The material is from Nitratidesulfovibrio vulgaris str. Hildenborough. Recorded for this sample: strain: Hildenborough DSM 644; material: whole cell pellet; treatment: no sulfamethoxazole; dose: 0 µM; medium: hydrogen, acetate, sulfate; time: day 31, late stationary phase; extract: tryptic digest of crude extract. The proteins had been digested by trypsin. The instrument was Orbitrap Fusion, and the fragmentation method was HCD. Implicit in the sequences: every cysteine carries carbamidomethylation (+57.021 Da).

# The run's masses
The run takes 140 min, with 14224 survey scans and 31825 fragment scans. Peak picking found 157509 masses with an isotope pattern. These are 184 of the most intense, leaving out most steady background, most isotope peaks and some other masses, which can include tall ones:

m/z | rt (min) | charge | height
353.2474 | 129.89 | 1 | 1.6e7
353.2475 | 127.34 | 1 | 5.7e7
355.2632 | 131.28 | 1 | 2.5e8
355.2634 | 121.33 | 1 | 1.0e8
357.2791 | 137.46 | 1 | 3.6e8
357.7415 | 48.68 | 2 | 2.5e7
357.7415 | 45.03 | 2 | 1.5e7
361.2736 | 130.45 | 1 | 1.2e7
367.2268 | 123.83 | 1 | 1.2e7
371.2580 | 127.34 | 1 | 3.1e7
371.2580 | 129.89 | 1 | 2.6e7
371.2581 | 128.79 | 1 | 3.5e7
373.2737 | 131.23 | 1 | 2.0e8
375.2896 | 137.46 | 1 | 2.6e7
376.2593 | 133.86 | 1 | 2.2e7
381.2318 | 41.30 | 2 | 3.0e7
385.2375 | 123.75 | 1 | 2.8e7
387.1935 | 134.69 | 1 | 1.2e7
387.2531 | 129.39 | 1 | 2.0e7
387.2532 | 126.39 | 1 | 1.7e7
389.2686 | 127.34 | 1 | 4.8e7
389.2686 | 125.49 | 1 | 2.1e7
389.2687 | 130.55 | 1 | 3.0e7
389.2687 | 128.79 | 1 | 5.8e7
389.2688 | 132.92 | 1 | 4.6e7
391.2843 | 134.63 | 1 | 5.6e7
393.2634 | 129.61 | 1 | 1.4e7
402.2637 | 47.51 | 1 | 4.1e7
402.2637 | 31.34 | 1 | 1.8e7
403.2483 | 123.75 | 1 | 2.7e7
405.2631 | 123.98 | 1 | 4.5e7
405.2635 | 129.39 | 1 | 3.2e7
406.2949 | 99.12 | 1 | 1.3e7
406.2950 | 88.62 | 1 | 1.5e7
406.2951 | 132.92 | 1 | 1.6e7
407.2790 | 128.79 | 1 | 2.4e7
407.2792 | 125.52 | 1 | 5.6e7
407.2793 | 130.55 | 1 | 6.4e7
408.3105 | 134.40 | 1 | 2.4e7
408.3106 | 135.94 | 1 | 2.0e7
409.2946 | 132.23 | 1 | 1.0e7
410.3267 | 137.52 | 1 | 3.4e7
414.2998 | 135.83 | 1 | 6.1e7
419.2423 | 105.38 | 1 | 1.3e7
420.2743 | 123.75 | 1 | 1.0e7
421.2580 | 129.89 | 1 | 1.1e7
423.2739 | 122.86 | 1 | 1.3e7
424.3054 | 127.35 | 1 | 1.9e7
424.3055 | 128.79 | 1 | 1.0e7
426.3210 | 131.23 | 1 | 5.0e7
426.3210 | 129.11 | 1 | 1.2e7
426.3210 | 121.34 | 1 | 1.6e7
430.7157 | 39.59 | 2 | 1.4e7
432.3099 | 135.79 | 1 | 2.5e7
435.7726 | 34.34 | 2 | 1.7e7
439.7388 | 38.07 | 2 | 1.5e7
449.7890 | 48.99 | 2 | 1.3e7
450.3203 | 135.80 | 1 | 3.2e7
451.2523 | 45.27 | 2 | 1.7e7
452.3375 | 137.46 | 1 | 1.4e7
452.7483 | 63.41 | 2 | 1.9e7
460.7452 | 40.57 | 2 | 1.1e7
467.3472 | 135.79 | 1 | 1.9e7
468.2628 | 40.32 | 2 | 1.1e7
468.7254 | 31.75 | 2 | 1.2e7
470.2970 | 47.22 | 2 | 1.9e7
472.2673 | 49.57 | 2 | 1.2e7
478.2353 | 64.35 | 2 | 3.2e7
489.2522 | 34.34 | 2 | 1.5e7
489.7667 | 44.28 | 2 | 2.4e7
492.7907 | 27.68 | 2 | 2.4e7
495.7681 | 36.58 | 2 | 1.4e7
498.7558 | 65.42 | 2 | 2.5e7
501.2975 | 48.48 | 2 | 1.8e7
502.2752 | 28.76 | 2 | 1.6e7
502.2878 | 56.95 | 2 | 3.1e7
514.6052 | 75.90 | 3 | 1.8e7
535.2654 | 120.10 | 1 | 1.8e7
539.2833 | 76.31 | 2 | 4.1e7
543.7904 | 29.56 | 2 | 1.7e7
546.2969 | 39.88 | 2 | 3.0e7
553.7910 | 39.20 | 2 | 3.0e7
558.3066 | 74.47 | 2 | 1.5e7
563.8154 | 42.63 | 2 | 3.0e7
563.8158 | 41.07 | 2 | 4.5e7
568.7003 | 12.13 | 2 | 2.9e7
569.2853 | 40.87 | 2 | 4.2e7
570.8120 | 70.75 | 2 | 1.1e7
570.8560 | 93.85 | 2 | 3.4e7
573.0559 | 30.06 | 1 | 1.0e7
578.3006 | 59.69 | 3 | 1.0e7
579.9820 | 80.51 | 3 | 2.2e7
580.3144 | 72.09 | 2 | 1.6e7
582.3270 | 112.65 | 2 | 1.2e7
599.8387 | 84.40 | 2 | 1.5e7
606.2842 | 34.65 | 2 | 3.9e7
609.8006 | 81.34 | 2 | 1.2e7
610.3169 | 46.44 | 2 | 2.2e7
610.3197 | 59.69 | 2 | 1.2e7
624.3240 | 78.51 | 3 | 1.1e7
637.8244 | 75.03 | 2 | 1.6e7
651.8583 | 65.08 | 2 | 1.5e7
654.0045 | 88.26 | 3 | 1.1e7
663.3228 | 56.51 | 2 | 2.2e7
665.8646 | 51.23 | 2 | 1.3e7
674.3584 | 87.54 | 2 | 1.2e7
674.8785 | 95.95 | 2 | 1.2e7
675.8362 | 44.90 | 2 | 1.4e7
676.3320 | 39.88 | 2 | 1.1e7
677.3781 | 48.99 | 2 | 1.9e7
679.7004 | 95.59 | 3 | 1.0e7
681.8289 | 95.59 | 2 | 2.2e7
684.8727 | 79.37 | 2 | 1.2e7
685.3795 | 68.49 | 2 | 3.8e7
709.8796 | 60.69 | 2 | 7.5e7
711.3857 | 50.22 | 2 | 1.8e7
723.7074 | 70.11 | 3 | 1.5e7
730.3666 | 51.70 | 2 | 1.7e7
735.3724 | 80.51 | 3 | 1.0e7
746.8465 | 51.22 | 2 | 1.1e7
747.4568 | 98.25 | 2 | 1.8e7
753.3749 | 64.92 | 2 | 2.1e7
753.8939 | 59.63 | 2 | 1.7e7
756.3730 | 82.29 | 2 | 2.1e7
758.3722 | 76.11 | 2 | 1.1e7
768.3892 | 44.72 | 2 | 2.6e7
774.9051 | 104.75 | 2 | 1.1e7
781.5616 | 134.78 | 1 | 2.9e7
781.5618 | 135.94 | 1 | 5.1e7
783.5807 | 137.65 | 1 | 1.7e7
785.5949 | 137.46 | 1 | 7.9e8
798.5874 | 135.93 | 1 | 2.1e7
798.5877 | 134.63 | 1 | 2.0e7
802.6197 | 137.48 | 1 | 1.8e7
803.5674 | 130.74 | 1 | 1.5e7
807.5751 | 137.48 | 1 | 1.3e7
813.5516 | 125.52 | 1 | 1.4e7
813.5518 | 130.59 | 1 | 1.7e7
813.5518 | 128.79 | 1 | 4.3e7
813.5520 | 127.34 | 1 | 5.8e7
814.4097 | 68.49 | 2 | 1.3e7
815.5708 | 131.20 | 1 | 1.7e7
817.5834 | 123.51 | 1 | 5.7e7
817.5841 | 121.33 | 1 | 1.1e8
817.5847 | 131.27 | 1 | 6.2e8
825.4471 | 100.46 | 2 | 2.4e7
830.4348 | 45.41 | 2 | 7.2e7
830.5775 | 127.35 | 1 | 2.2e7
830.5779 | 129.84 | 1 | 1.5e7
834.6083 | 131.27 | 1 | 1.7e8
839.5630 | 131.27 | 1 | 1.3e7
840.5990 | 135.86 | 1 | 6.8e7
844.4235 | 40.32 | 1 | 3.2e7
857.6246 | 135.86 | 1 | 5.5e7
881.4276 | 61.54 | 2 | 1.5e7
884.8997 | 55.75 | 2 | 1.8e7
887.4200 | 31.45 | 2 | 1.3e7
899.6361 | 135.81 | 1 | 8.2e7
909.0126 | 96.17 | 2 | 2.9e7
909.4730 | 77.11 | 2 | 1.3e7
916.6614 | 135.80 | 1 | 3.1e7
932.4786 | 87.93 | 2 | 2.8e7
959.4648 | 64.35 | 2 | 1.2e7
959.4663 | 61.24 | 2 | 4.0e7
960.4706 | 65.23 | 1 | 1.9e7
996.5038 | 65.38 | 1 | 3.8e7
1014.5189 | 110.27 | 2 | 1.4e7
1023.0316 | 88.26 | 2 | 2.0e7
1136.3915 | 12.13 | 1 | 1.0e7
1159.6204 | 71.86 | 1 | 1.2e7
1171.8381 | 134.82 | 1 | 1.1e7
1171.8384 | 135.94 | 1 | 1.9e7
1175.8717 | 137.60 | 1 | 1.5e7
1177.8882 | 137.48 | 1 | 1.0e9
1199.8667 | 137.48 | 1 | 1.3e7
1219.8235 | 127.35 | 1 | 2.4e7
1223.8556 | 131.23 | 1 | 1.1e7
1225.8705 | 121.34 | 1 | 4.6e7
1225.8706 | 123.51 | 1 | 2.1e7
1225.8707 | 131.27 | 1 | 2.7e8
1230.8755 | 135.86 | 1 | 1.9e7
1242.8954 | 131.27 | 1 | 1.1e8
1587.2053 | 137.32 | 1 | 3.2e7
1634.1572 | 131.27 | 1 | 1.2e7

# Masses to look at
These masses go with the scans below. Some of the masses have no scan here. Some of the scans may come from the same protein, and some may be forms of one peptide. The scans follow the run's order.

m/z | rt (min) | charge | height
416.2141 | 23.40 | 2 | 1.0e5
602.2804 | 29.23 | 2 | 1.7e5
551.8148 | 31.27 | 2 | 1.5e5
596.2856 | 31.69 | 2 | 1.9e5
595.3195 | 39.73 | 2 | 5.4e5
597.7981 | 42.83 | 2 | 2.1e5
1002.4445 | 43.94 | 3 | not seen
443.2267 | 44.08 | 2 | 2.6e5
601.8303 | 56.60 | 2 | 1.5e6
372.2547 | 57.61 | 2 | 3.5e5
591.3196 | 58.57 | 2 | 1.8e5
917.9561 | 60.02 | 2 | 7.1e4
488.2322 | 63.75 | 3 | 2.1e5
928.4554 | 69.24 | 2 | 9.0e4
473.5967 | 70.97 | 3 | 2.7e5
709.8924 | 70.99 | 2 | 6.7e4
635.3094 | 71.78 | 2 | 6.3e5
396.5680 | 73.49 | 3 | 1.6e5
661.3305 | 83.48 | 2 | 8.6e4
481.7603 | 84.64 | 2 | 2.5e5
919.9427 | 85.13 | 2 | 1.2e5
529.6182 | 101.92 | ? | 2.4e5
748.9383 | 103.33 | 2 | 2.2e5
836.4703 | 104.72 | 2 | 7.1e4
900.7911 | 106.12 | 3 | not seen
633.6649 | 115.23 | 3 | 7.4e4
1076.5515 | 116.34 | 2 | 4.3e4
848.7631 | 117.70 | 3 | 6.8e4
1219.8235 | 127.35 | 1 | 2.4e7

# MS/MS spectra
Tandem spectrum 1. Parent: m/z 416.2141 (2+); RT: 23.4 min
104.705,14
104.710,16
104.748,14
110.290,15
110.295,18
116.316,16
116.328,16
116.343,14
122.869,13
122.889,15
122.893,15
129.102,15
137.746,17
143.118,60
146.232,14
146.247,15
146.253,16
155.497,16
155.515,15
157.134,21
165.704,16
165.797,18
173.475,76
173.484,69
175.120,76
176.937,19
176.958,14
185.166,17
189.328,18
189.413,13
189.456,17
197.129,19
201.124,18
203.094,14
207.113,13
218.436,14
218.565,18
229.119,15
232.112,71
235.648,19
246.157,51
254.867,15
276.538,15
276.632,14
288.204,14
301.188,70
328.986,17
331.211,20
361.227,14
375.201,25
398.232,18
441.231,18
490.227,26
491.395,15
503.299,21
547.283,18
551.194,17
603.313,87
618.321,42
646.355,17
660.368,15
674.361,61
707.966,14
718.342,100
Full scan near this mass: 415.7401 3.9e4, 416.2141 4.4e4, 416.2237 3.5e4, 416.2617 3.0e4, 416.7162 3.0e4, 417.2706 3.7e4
Top hit: LDLDEAR (90%)
Labelled peaks: 175.120 (y1), 246.157 (y2), 375.201 (y3), 490.227 (y4), 603.313 (y5), 718.342 (y6), 229.119 (b2), 201.124 (a2)

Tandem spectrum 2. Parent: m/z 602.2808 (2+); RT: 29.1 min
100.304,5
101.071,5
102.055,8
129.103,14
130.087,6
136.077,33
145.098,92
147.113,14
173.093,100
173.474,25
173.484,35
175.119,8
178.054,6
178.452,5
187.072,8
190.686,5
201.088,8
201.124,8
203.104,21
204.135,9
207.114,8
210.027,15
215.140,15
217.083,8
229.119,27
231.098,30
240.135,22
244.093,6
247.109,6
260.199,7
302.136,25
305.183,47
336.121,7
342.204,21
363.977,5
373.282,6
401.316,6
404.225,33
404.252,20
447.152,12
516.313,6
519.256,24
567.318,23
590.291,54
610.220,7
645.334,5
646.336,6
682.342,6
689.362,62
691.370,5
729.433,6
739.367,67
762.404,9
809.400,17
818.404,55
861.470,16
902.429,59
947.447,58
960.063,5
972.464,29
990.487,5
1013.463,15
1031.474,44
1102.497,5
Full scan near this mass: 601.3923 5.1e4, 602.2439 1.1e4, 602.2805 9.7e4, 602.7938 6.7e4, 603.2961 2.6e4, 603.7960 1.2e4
Top hit: not identified

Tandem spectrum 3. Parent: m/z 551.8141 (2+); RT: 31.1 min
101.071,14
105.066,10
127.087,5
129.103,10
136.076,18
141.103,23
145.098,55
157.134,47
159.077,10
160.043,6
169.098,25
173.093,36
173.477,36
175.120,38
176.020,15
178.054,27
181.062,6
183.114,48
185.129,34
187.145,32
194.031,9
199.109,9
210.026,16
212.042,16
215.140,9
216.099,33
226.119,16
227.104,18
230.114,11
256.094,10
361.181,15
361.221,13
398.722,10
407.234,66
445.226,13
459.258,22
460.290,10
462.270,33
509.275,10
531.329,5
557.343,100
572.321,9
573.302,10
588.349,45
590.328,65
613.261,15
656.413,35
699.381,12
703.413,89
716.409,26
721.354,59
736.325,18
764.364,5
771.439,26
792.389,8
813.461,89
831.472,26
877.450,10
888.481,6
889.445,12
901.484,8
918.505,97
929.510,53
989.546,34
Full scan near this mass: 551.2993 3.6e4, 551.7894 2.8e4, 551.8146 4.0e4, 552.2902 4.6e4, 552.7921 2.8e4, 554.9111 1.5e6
Top hit: LASQLQTSVR (99%)
Labelled peaks: 175.120 (y1), 361.221 (y3), 462.270 (y4), 590.328 (y5), 703.413 (y6), 831.472 (y7), 918.505 (y8), 989.546 (y9), 185.129 (b2), 572.321 (y5-H2O), 573.302 (y5-NH3), 813.461 (y7-H2O), 407.234 (y7-H2O++), 901.484 (y8-NH3), 157.134 (a2), 101.071 (Q immonium)
Likely also present: TAGTDVPATLR [z=2] - 173.093 (b2), 230.114 (b3), 460.290 (y4), 557.343 (y5), 656.413 (y6), 771.439 (y7), 929.510 (y9)

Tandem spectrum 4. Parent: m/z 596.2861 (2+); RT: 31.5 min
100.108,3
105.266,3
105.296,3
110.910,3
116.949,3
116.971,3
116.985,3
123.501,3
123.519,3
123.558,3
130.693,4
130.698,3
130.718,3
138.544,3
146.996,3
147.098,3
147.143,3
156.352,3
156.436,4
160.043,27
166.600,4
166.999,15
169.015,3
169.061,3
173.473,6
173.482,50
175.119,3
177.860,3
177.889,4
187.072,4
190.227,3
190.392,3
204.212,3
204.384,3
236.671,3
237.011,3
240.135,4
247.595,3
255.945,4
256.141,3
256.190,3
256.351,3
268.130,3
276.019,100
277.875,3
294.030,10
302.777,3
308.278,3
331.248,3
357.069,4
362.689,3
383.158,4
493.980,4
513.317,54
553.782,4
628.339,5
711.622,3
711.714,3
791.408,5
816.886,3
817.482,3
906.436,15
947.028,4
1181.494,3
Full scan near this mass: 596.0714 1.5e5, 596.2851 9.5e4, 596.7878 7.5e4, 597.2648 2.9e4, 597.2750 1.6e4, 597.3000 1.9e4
Top hit: EGVDYDPAAVR (99%)
Labelled peaks: 175.119 (y1), 513.317 (y5), 628.339 (y6), 791.408 (y7), 906.436 (y8), 187.072 (b2), 169.061 (b2-H2O), 268.130 (b3-H2O), 383.158 (b4-H2O), 240.135 (int(PAA))

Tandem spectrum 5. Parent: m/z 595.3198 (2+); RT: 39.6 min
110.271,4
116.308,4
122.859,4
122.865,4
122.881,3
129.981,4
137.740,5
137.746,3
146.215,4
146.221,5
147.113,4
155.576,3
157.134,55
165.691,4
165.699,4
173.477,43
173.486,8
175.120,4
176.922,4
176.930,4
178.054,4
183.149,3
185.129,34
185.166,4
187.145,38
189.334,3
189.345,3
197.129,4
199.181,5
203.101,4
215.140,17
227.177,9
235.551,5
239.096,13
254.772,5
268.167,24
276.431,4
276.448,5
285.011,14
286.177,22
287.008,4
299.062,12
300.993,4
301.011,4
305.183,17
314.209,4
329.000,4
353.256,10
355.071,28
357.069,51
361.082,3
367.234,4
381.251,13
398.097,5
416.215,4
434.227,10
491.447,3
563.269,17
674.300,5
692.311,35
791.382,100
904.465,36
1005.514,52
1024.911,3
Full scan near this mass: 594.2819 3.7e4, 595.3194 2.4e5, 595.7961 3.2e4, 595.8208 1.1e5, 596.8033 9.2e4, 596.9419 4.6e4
Top hit: ALTIVEEETGK (99%)
Labelled peaks: 147.113 (y1), 305.183 (y3), 434.227 (y4), 563.269 (y5), 692.311 (y6), 791.382 (y7), 904.465 (y8), 1005.514 (y9), 185.129 (b2), 286.177 (b3), 416.215 (y4-H2O), 674.300 (y6-H2O), 268.167 (b3-H2O), 381.251 (b4-H2O), 157.134 (a2), 187.145 (int(LT-CO)), 197.129 (int(LT-H2O)), 215.140 (int(LT)), 314.209 (int(TIV))

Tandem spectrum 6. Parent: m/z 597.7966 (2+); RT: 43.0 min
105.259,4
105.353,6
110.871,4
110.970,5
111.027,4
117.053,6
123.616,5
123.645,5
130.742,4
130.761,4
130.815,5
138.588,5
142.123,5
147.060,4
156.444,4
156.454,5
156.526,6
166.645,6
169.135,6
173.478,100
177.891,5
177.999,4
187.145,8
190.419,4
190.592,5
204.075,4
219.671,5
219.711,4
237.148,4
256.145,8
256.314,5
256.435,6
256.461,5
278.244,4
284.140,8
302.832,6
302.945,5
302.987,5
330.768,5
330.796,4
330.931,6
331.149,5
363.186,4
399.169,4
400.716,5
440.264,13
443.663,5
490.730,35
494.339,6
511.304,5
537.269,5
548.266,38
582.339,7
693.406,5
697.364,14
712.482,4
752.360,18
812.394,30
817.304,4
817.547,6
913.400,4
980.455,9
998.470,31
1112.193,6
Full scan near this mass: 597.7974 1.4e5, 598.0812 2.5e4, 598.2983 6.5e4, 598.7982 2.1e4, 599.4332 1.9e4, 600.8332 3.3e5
Top hit: VPWDDAAPAPR (99%)
Labelled peaks: 440.264 (y4), 511.304 (y5), 582.339 (y6), 697.364 (y7), 812.394 (y8), 998.470 (y9), 548.266 (y10++), 980.455 (y9-H2O), 490.730 (y9-H2O++), 169.135 (a2), 399.169 (int(PWD))

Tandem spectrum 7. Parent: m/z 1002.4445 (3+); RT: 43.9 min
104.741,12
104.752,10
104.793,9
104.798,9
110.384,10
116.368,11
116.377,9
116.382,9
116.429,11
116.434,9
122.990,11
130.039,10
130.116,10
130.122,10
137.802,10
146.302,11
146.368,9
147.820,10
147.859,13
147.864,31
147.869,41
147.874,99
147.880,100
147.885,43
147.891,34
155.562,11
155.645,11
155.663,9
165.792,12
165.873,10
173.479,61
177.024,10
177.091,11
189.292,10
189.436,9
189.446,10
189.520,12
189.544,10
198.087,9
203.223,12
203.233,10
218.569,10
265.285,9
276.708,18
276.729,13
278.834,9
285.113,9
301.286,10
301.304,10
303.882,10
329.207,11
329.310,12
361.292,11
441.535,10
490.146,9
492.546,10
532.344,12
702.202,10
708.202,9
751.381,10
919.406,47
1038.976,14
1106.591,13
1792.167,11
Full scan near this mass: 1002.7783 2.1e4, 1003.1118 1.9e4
Top hit: MPEASPTAGSPAAPAQGDDSDTAEHTPSGPR (60%); else another sequence or form (40%)
Labelled peaks: 751.381 (y7), 919.406 (y18++), 1038.976 (y21++)

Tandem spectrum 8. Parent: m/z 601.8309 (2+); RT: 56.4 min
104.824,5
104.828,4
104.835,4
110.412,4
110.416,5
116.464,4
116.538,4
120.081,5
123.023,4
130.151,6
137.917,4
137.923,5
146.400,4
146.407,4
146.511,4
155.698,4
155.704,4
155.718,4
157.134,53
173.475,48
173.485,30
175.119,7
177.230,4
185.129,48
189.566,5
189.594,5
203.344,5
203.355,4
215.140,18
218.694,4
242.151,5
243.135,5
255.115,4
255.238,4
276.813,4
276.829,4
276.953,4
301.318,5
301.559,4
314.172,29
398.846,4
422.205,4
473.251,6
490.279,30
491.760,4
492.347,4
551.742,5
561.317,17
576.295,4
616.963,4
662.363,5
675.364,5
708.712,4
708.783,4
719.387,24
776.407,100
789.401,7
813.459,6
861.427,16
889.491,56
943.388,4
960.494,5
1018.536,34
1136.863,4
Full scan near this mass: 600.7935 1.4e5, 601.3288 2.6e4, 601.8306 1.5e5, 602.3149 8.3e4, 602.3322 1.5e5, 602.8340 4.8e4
Top hit: AIELGGTAPFAR (99%)
Labelled peaks: 175.119 (y1), 490.279 (y4), 561.317 (y5), 662.363 (y6), 719.387 (y7), 776.407 (y8), 889.491 (y9), 1018.536 (y10), 185.129 (b2), 314.172 (b3), 473.251 (y4-NH3), 157.134 (a2), 215.140 (int(IE-CO)), 243.135 (int(IE)), 120.081 (F immonium)

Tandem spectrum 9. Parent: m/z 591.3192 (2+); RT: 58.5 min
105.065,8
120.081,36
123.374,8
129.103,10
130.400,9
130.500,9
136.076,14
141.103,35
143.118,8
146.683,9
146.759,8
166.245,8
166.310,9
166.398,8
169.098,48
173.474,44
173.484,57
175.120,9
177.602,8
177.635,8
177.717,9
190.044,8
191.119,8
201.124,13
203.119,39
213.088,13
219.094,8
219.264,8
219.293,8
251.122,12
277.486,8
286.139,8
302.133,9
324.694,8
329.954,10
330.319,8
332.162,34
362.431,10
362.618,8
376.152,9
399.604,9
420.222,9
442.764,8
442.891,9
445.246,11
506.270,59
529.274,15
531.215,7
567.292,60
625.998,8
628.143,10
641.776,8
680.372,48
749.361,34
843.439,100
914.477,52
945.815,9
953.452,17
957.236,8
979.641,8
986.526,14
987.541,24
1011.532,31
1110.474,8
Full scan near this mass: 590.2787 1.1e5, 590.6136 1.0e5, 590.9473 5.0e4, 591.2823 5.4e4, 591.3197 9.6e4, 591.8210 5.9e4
Top hit: VAPAYLFSGTR (99%)
Labelled peaks: 175.120 (y1), 420.222 (y4), 567.292 (y5), 680.372 (y6), 843.439 (y7), 914.477 (y8), 1011.532 (y9), 506.270 (y9++), 143.118 (a2), 332.162 (int(PAY)), 445.246 (int(PAYL)), 120.081 (F immonium), 136.076 (Y immonium)

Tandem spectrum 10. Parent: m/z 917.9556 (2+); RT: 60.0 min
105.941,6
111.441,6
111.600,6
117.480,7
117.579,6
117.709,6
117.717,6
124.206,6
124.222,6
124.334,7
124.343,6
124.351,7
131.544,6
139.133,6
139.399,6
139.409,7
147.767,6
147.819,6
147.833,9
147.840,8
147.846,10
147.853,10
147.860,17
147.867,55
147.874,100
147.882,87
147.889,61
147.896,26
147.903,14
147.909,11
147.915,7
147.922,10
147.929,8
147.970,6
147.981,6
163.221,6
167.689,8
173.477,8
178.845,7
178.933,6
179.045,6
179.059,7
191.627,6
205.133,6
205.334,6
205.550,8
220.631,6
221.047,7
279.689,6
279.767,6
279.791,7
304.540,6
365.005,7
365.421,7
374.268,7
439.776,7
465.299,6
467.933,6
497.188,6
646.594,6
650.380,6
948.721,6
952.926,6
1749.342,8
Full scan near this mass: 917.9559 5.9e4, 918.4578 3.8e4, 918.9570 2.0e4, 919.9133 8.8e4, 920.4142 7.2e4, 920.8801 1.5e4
Top hit: not identified

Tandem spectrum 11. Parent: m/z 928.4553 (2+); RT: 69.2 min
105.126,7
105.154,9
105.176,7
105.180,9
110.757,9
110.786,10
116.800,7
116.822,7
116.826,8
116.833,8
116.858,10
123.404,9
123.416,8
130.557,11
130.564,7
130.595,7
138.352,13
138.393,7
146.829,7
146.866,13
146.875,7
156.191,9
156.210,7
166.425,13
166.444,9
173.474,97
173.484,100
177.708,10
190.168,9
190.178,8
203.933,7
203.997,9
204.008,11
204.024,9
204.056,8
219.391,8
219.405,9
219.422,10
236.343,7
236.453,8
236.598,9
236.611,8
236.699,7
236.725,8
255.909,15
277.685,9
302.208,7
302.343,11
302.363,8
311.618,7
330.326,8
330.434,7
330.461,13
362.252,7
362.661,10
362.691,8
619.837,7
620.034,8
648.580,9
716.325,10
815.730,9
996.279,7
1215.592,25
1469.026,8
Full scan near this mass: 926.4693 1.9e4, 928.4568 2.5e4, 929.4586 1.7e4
Top hit: QAGEAALASLDLPEDEAR (60%); else another sequence or form (40%)
Labelled peaks: 716.325 (y6), 1215.592 (y11)

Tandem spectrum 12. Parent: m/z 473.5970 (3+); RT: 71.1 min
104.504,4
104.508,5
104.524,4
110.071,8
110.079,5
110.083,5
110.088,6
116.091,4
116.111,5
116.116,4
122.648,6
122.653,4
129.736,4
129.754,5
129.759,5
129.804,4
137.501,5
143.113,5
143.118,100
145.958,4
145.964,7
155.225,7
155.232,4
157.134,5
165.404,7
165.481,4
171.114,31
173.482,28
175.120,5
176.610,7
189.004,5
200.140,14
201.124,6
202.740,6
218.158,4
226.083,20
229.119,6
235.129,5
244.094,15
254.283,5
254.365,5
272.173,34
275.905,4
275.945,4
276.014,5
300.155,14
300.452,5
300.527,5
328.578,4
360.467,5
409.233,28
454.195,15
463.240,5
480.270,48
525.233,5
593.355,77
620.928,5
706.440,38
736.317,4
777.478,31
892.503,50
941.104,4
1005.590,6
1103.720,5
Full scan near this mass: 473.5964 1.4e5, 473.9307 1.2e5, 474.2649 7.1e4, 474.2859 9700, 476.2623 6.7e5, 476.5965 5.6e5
Top hit: AVENLDAILAHPR (99%)
Labelled peaks: 175.120 (y1), 272.173 (y2), 409.233 (y3), 480.270 (y4), 593.355 (y5), 706.440 (y6), 777.478 (y7), 892.503 (y8), 1005.590 (y9), 171.114 (b2), 300.155 (b3), 463.240 (y4-NH3), 143.118 (a2), 201.124 (int(VE-CO)), 226.083 (int(EN-H2O)), 229.119 (int(VE)), 244.094 (int(EN)), 110.071 (H immonium)

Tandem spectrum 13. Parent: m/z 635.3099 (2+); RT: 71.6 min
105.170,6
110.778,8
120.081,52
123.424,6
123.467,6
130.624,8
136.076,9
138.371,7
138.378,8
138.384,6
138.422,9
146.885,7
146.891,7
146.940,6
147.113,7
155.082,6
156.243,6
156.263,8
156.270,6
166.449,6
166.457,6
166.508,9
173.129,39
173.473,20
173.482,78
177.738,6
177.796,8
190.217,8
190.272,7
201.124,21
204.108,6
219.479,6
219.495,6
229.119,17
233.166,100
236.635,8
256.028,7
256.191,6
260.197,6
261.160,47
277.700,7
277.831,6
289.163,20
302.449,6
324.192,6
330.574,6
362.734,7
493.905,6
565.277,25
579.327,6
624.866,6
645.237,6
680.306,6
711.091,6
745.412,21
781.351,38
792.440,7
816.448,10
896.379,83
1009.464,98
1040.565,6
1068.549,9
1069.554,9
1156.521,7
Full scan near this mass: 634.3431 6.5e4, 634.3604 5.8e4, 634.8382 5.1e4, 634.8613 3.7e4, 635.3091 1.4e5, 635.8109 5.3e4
Top hit: LFLDTDFEGGR (99%)
Labelled peaks: 289.163 (y3), 565.277 (y5), 680.306 (y6), 781.351 (y7), 896.379 (y8), 1009.464 (y9), 1156.521 (y10), 261.160 (b2), 233.166 (a2), 201.124 (int(LD-CO)), 229.119 (int(LD)), 120.081 (F immonium)

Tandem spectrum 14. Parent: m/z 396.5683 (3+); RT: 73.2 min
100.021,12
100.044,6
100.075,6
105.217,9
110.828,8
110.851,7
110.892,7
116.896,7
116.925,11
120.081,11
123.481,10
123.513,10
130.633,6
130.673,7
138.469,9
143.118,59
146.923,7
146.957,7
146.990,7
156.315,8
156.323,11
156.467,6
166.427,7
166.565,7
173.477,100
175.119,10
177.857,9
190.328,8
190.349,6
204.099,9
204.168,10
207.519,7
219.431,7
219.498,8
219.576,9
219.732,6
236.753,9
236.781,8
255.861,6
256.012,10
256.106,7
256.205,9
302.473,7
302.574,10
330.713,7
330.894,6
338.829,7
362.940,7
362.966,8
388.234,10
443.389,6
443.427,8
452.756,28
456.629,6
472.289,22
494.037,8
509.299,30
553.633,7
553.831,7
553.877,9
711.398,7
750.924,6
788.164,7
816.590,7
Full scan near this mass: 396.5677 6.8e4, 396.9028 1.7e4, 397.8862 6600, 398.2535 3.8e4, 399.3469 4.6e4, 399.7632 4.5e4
Top hit: no reliable match

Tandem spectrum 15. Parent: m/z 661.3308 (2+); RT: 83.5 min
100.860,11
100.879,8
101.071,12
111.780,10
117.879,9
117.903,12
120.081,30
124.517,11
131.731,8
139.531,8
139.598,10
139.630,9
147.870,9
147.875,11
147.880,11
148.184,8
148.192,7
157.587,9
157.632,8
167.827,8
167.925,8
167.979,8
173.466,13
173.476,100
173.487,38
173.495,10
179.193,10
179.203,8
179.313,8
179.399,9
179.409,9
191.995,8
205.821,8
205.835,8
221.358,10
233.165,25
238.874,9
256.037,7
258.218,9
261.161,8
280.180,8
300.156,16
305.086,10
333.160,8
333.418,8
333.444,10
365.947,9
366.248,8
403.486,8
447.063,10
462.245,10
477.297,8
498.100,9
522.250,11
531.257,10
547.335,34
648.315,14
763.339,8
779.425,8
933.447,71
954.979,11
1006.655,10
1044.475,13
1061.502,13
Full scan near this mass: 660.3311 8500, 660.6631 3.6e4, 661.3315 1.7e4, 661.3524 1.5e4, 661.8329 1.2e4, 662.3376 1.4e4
Top hit: LFQGLDADTWR (99%)
Labelled peaks: 462.245 (y3), 648.315 (y5), 763.339 (y6), 933.447 (y8), 1061.502 (y9), 531.257 (y9++), 261.161 (b2), 1044.475 (y9-NH3), 522.250 (y9-H2O++), 233.165 (a2), 300.156 (int(LDA)), 333.160 (int(FQG)), 101.071 (Q immonium), 120.081 (F immonium)

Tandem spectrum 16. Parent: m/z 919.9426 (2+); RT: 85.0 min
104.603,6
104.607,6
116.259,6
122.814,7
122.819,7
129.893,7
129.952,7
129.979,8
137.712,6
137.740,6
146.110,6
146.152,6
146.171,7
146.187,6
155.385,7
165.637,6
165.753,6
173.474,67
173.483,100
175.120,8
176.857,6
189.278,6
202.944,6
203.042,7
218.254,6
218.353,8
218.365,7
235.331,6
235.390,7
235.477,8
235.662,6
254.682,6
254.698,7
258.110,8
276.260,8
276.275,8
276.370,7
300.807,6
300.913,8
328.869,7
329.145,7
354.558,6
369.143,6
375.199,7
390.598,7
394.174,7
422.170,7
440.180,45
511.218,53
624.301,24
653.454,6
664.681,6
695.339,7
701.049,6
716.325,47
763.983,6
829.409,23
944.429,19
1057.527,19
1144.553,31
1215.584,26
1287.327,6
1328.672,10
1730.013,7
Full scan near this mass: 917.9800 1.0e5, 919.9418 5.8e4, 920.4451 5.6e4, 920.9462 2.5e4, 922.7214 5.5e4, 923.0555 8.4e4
Top hit: [Gln->pyro-Glu]-QAGEAALASLDLPEDEAR (99%)
Labelled peaks: 175.120 (y1), 375.199 (y3), 716.325 (y6), 829.409 (y7), 944.429 (y8), 1057.527 (y9), 1144.553 (y10), 1215.584 (y11), 1328.672 (y12), 369.143 (b4), 440.180 (b5), 511.218 (b6), 624.301 (b7), 695.339 (b8), 422.170 (b5-H2O), 258.110 (int(AGE)), 329.145 (int(AGEA))

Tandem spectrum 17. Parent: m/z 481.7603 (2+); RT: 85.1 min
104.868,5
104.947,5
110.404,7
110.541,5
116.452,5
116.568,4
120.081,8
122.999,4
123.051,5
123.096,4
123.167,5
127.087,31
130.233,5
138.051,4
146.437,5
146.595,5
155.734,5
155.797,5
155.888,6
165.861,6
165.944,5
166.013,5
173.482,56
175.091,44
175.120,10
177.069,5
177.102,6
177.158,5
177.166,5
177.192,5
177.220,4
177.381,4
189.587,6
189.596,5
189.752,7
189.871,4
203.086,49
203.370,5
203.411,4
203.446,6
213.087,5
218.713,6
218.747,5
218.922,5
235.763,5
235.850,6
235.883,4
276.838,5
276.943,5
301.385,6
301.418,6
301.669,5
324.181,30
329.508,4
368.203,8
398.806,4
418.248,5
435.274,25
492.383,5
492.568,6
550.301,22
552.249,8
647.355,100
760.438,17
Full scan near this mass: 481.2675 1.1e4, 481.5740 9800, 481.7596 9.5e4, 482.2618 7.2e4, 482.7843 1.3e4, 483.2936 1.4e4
Top hit: AMLPDLFR (99%)
Labelled peaks: 175.120 (y1), 435.274 (y3), 550.301 (y4), 647.355 (y5), 324.181 (y5++), 760.438 (y6), 203.086 (b2), 418.248 (y3-NH3), 175.091 (a2), 213.087 (int(PD)), 120.081 (F immonium)

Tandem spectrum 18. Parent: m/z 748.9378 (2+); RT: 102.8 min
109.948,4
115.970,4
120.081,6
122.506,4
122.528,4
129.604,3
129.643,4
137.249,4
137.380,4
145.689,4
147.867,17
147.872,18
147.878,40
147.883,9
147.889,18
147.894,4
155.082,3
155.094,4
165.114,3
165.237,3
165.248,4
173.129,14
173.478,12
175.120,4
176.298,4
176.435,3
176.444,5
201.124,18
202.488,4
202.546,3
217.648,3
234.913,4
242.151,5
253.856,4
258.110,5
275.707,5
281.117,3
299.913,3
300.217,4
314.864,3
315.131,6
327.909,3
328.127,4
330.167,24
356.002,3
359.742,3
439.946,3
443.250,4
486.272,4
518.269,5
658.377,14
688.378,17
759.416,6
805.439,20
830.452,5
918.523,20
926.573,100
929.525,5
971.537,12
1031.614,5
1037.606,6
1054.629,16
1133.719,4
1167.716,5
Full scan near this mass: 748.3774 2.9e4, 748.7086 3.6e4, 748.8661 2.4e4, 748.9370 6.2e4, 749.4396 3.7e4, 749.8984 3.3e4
Top hit: SLELQPTIVDLIR (90%)
Labelled peaks: 175.120 (y1), 926.573 (y8), 1054.629 (y9), 1167.716 (y10), 201.124 (b2), 330.167 (b3), 443.250 (b4), 1037.606 (y9-NH3), 173.129 (a2)

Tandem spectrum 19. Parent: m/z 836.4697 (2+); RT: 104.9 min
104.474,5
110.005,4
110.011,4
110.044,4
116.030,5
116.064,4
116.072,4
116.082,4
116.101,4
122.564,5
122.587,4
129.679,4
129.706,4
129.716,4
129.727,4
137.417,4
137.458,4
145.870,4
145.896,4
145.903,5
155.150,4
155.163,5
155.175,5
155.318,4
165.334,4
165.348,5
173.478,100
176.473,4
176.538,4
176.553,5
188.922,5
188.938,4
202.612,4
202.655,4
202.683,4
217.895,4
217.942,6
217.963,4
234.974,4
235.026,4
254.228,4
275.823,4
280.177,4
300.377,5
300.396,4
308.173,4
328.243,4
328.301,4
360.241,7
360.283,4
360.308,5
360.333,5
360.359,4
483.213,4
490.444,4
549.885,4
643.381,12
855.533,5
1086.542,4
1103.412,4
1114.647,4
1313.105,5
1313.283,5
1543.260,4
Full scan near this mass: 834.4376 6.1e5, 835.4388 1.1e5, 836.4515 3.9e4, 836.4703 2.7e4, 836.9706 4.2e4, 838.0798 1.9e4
Top hit: IGGEEFAIVLPGASALK (60%); else another sequence or form (40%)
Labelled peaks: 643.381 (y7), 855.533 (y9)

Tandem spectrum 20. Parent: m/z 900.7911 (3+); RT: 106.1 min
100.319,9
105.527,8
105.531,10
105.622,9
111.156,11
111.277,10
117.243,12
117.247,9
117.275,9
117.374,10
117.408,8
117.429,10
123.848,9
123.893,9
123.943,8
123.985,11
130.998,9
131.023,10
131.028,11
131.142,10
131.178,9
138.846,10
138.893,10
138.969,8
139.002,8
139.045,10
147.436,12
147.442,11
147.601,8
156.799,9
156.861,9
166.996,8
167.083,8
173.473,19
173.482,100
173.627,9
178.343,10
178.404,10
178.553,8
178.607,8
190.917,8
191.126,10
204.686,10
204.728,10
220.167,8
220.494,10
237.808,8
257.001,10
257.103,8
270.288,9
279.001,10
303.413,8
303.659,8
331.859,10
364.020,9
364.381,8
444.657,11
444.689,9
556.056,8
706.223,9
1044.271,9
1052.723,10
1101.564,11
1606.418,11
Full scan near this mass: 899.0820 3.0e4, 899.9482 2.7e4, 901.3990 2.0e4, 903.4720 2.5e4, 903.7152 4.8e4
Top hit: no confident match

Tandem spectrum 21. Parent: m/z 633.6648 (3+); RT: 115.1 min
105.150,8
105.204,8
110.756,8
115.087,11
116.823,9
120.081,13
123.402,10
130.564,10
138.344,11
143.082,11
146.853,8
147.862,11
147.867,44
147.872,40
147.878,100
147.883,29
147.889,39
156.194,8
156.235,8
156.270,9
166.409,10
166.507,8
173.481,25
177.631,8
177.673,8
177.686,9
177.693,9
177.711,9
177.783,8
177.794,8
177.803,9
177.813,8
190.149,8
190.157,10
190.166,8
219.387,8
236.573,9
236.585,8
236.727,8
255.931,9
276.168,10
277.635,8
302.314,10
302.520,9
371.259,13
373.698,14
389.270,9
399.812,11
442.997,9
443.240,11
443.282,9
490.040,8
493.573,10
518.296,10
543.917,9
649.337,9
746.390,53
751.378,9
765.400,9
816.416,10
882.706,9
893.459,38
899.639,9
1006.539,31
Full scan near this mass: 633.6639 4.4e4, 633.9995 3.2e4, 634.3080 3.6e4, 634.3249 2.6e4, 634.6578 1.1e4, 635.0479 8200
Top hit: AALDSGAHGIIFPMIETR (90%)
Labelled peaks: 276.168 (y2), 518.296 (y4), 649.337 (y5), 746.390 (y6), 373.698 (y6++), 143.082 (b2), 893.459 (b10), 1006.539 (b11), 115.087 (a2), 120.081 (F immonium)

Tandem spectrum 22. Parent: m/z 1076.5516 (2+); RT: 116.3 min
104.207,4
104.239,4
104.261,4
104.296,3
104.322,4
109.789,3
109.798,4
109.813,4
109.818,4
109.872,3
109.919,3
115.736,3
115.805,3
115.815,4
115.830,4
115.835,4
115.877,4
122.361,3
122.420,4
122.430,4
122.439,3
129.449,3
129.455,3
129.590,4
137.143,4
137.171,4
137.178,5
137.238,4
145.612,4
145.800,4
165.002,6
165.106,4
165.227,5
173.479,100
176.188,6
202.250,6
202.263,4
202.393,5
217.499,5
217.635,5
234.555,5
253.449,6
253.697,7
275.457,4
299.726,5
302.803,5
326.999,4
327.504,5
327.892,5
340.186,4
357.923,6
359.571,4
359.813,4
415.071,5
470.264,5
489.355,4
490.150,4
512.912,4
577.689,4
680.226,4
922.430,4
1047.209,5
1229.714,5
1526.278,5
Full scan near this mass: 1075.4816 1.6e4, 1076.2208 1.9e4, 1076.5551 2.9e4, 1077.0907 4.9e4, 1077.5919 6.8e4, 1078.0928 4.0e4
Top hit: no reliable match

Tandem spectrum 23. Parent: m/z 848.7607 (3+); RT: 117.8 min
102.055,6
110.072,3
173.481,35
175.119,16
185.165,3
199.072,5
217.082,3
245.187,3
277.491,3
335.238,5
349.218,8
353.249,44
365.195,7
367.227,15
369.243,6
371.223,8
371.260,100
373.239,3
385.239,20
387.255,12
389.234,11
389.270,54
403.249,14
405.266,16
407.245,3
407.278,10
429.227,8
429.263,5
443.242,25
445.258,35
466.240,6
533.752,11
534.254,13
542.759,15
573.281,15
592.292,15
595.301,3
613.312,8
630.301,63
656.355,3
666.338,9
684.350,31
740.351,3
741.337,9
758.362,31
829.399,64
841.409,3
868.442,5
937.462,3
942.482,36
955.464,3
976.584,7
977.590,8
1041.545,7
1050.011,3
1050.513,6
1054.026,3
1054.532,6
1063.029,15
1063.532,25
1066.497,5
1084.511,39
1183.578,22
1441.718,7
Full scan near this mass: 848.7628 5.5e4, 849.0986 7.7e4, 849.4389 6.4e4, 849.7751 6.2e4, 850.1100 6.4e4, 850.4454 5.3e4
Top hit: LTDAATRTTLAGLVRDYFGDACR with an M+1 precursor (25%); else EEAERARSEGMVDAANQLEAIVR (15%); else another sequence or form (60%)
More than one peptide fits the precursor and some of the fragments.
Labelled peaks for the first candidate: 175.119 (y1), 573.281 (b6), 365.195 (b7++), 466.240 (b9++), 741.337 (y13-H2O++), 1063.029 (y19-H2O++), 1063.532 (y19-NH3++)

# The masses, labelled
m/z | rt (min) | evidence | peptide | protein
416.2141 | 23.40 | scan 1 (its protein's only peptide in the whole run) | LDLDEAR | gatC (rests on one peptide)
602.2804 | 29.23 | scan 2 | not assigned | -
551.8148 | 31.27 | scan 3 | LASQLQTSVR | diguanylate cyclase (Q72AX8)
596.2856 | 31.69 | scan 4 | EGVDYDPAAVR | dnaX
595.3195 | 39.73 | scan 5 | ALTIVEEETGK | hemA
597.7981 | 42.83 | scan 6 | VPWDDAAPAPR | dnaX
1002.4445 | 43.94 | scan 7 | MPEASPTAGSPAAPAQGDDSDTAEHTPSGPR (uncertain) | dnaX, if the peptide is right
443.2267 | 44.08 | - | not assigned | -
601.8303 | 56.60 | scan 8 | AIELGGTAPFAR | HPCH/HPAI aldolase family protein (Q72F71)
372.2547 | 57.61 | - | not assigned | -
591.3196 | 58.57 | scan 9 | VAPAYLFSGTR | dnaX
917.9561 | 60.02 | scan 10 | not assigned | -
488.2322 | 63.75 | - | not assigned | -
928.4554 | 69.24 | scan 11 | QAGEAALASLDLPEDEAR (uncertain) | dnaX, if the peptide is right
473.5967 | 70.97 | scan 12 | AVENLDAILAHPR | HPCH/HPAI aldolase family protein (Q72F71)
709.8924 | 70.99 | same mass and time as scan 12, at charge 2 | AVENLDAILAHPR | HPCH/HPAI aldolase family protein (Q72F71)
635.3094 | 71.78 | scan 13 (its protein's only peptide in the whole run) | LFLDTDFEGGR | Ribose 5-phosphate isomerase, putative (Q72BQ4) (rests on one peptide)
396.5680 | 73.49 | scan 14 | not assigned | -
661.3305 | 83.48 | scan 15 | LFQGLDADTWR | diguanylate cyclase (Q72AX8)
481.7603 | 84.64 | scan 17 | AMLPDLFR | HPCH/HPAI aldolase family protein (Q72F71)
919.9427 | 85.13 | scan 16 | [Gln->pyro-Glu]-QAGEAALASLDLPEDEAR | dnaX
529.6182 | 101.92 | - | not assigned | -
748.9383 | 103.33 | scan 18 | SLELQPTIVDLIR | hemA
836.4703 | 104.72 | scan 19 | IGGEEFAIVLPGASALK (uncertain) | diguanylate cyclase (Q72AX8), if the peptide is right
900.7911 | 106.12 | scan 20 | not assigned | -
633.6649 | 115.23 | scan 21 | AALDSGAHGIIFPMIETR | HPCH/HPAI aldolase family protein (Q72F71)
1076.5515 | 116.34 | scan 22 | not assigned | -
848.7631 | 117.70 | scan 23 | LTDAATRTTLAGLVRDYFGDACR with an M+1 precursor (only a guess) | dnaX, if the peptide is right
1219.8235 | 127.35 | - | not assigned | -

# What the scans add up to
- Scans 3 and 15: 2 peptides of diguanylate cyclase (DVU_1862, Q72AX8). These scans cover residues 88-98 and 197-206 of its 331 residues. Scan 19 may belong here too.
- Scans 4, 6, 9 and 16: 4 peptides of DNA polymerase III subunit gamma/tau (dnaX, Q725L5). These scans cover residues 37-47, 194-204, 297-314 and 434-444 of its 616 residues. Scans 7, 11 and 23 may belong here too.
- Scans 5 and 18: 2 peptides of Glutamyl-tRNA reductase (hemA, Q72C23). These scans cover residues 321-331 and 338-350 of its 440 residues.
- Scans 8, 12, 17 and 21: 4 peptides of HPCH/HPAI aldolase family protein (DVU_0343, Q72F71). These scans cover residues 53-72, 83-100 and 158-170 of its 260 residues.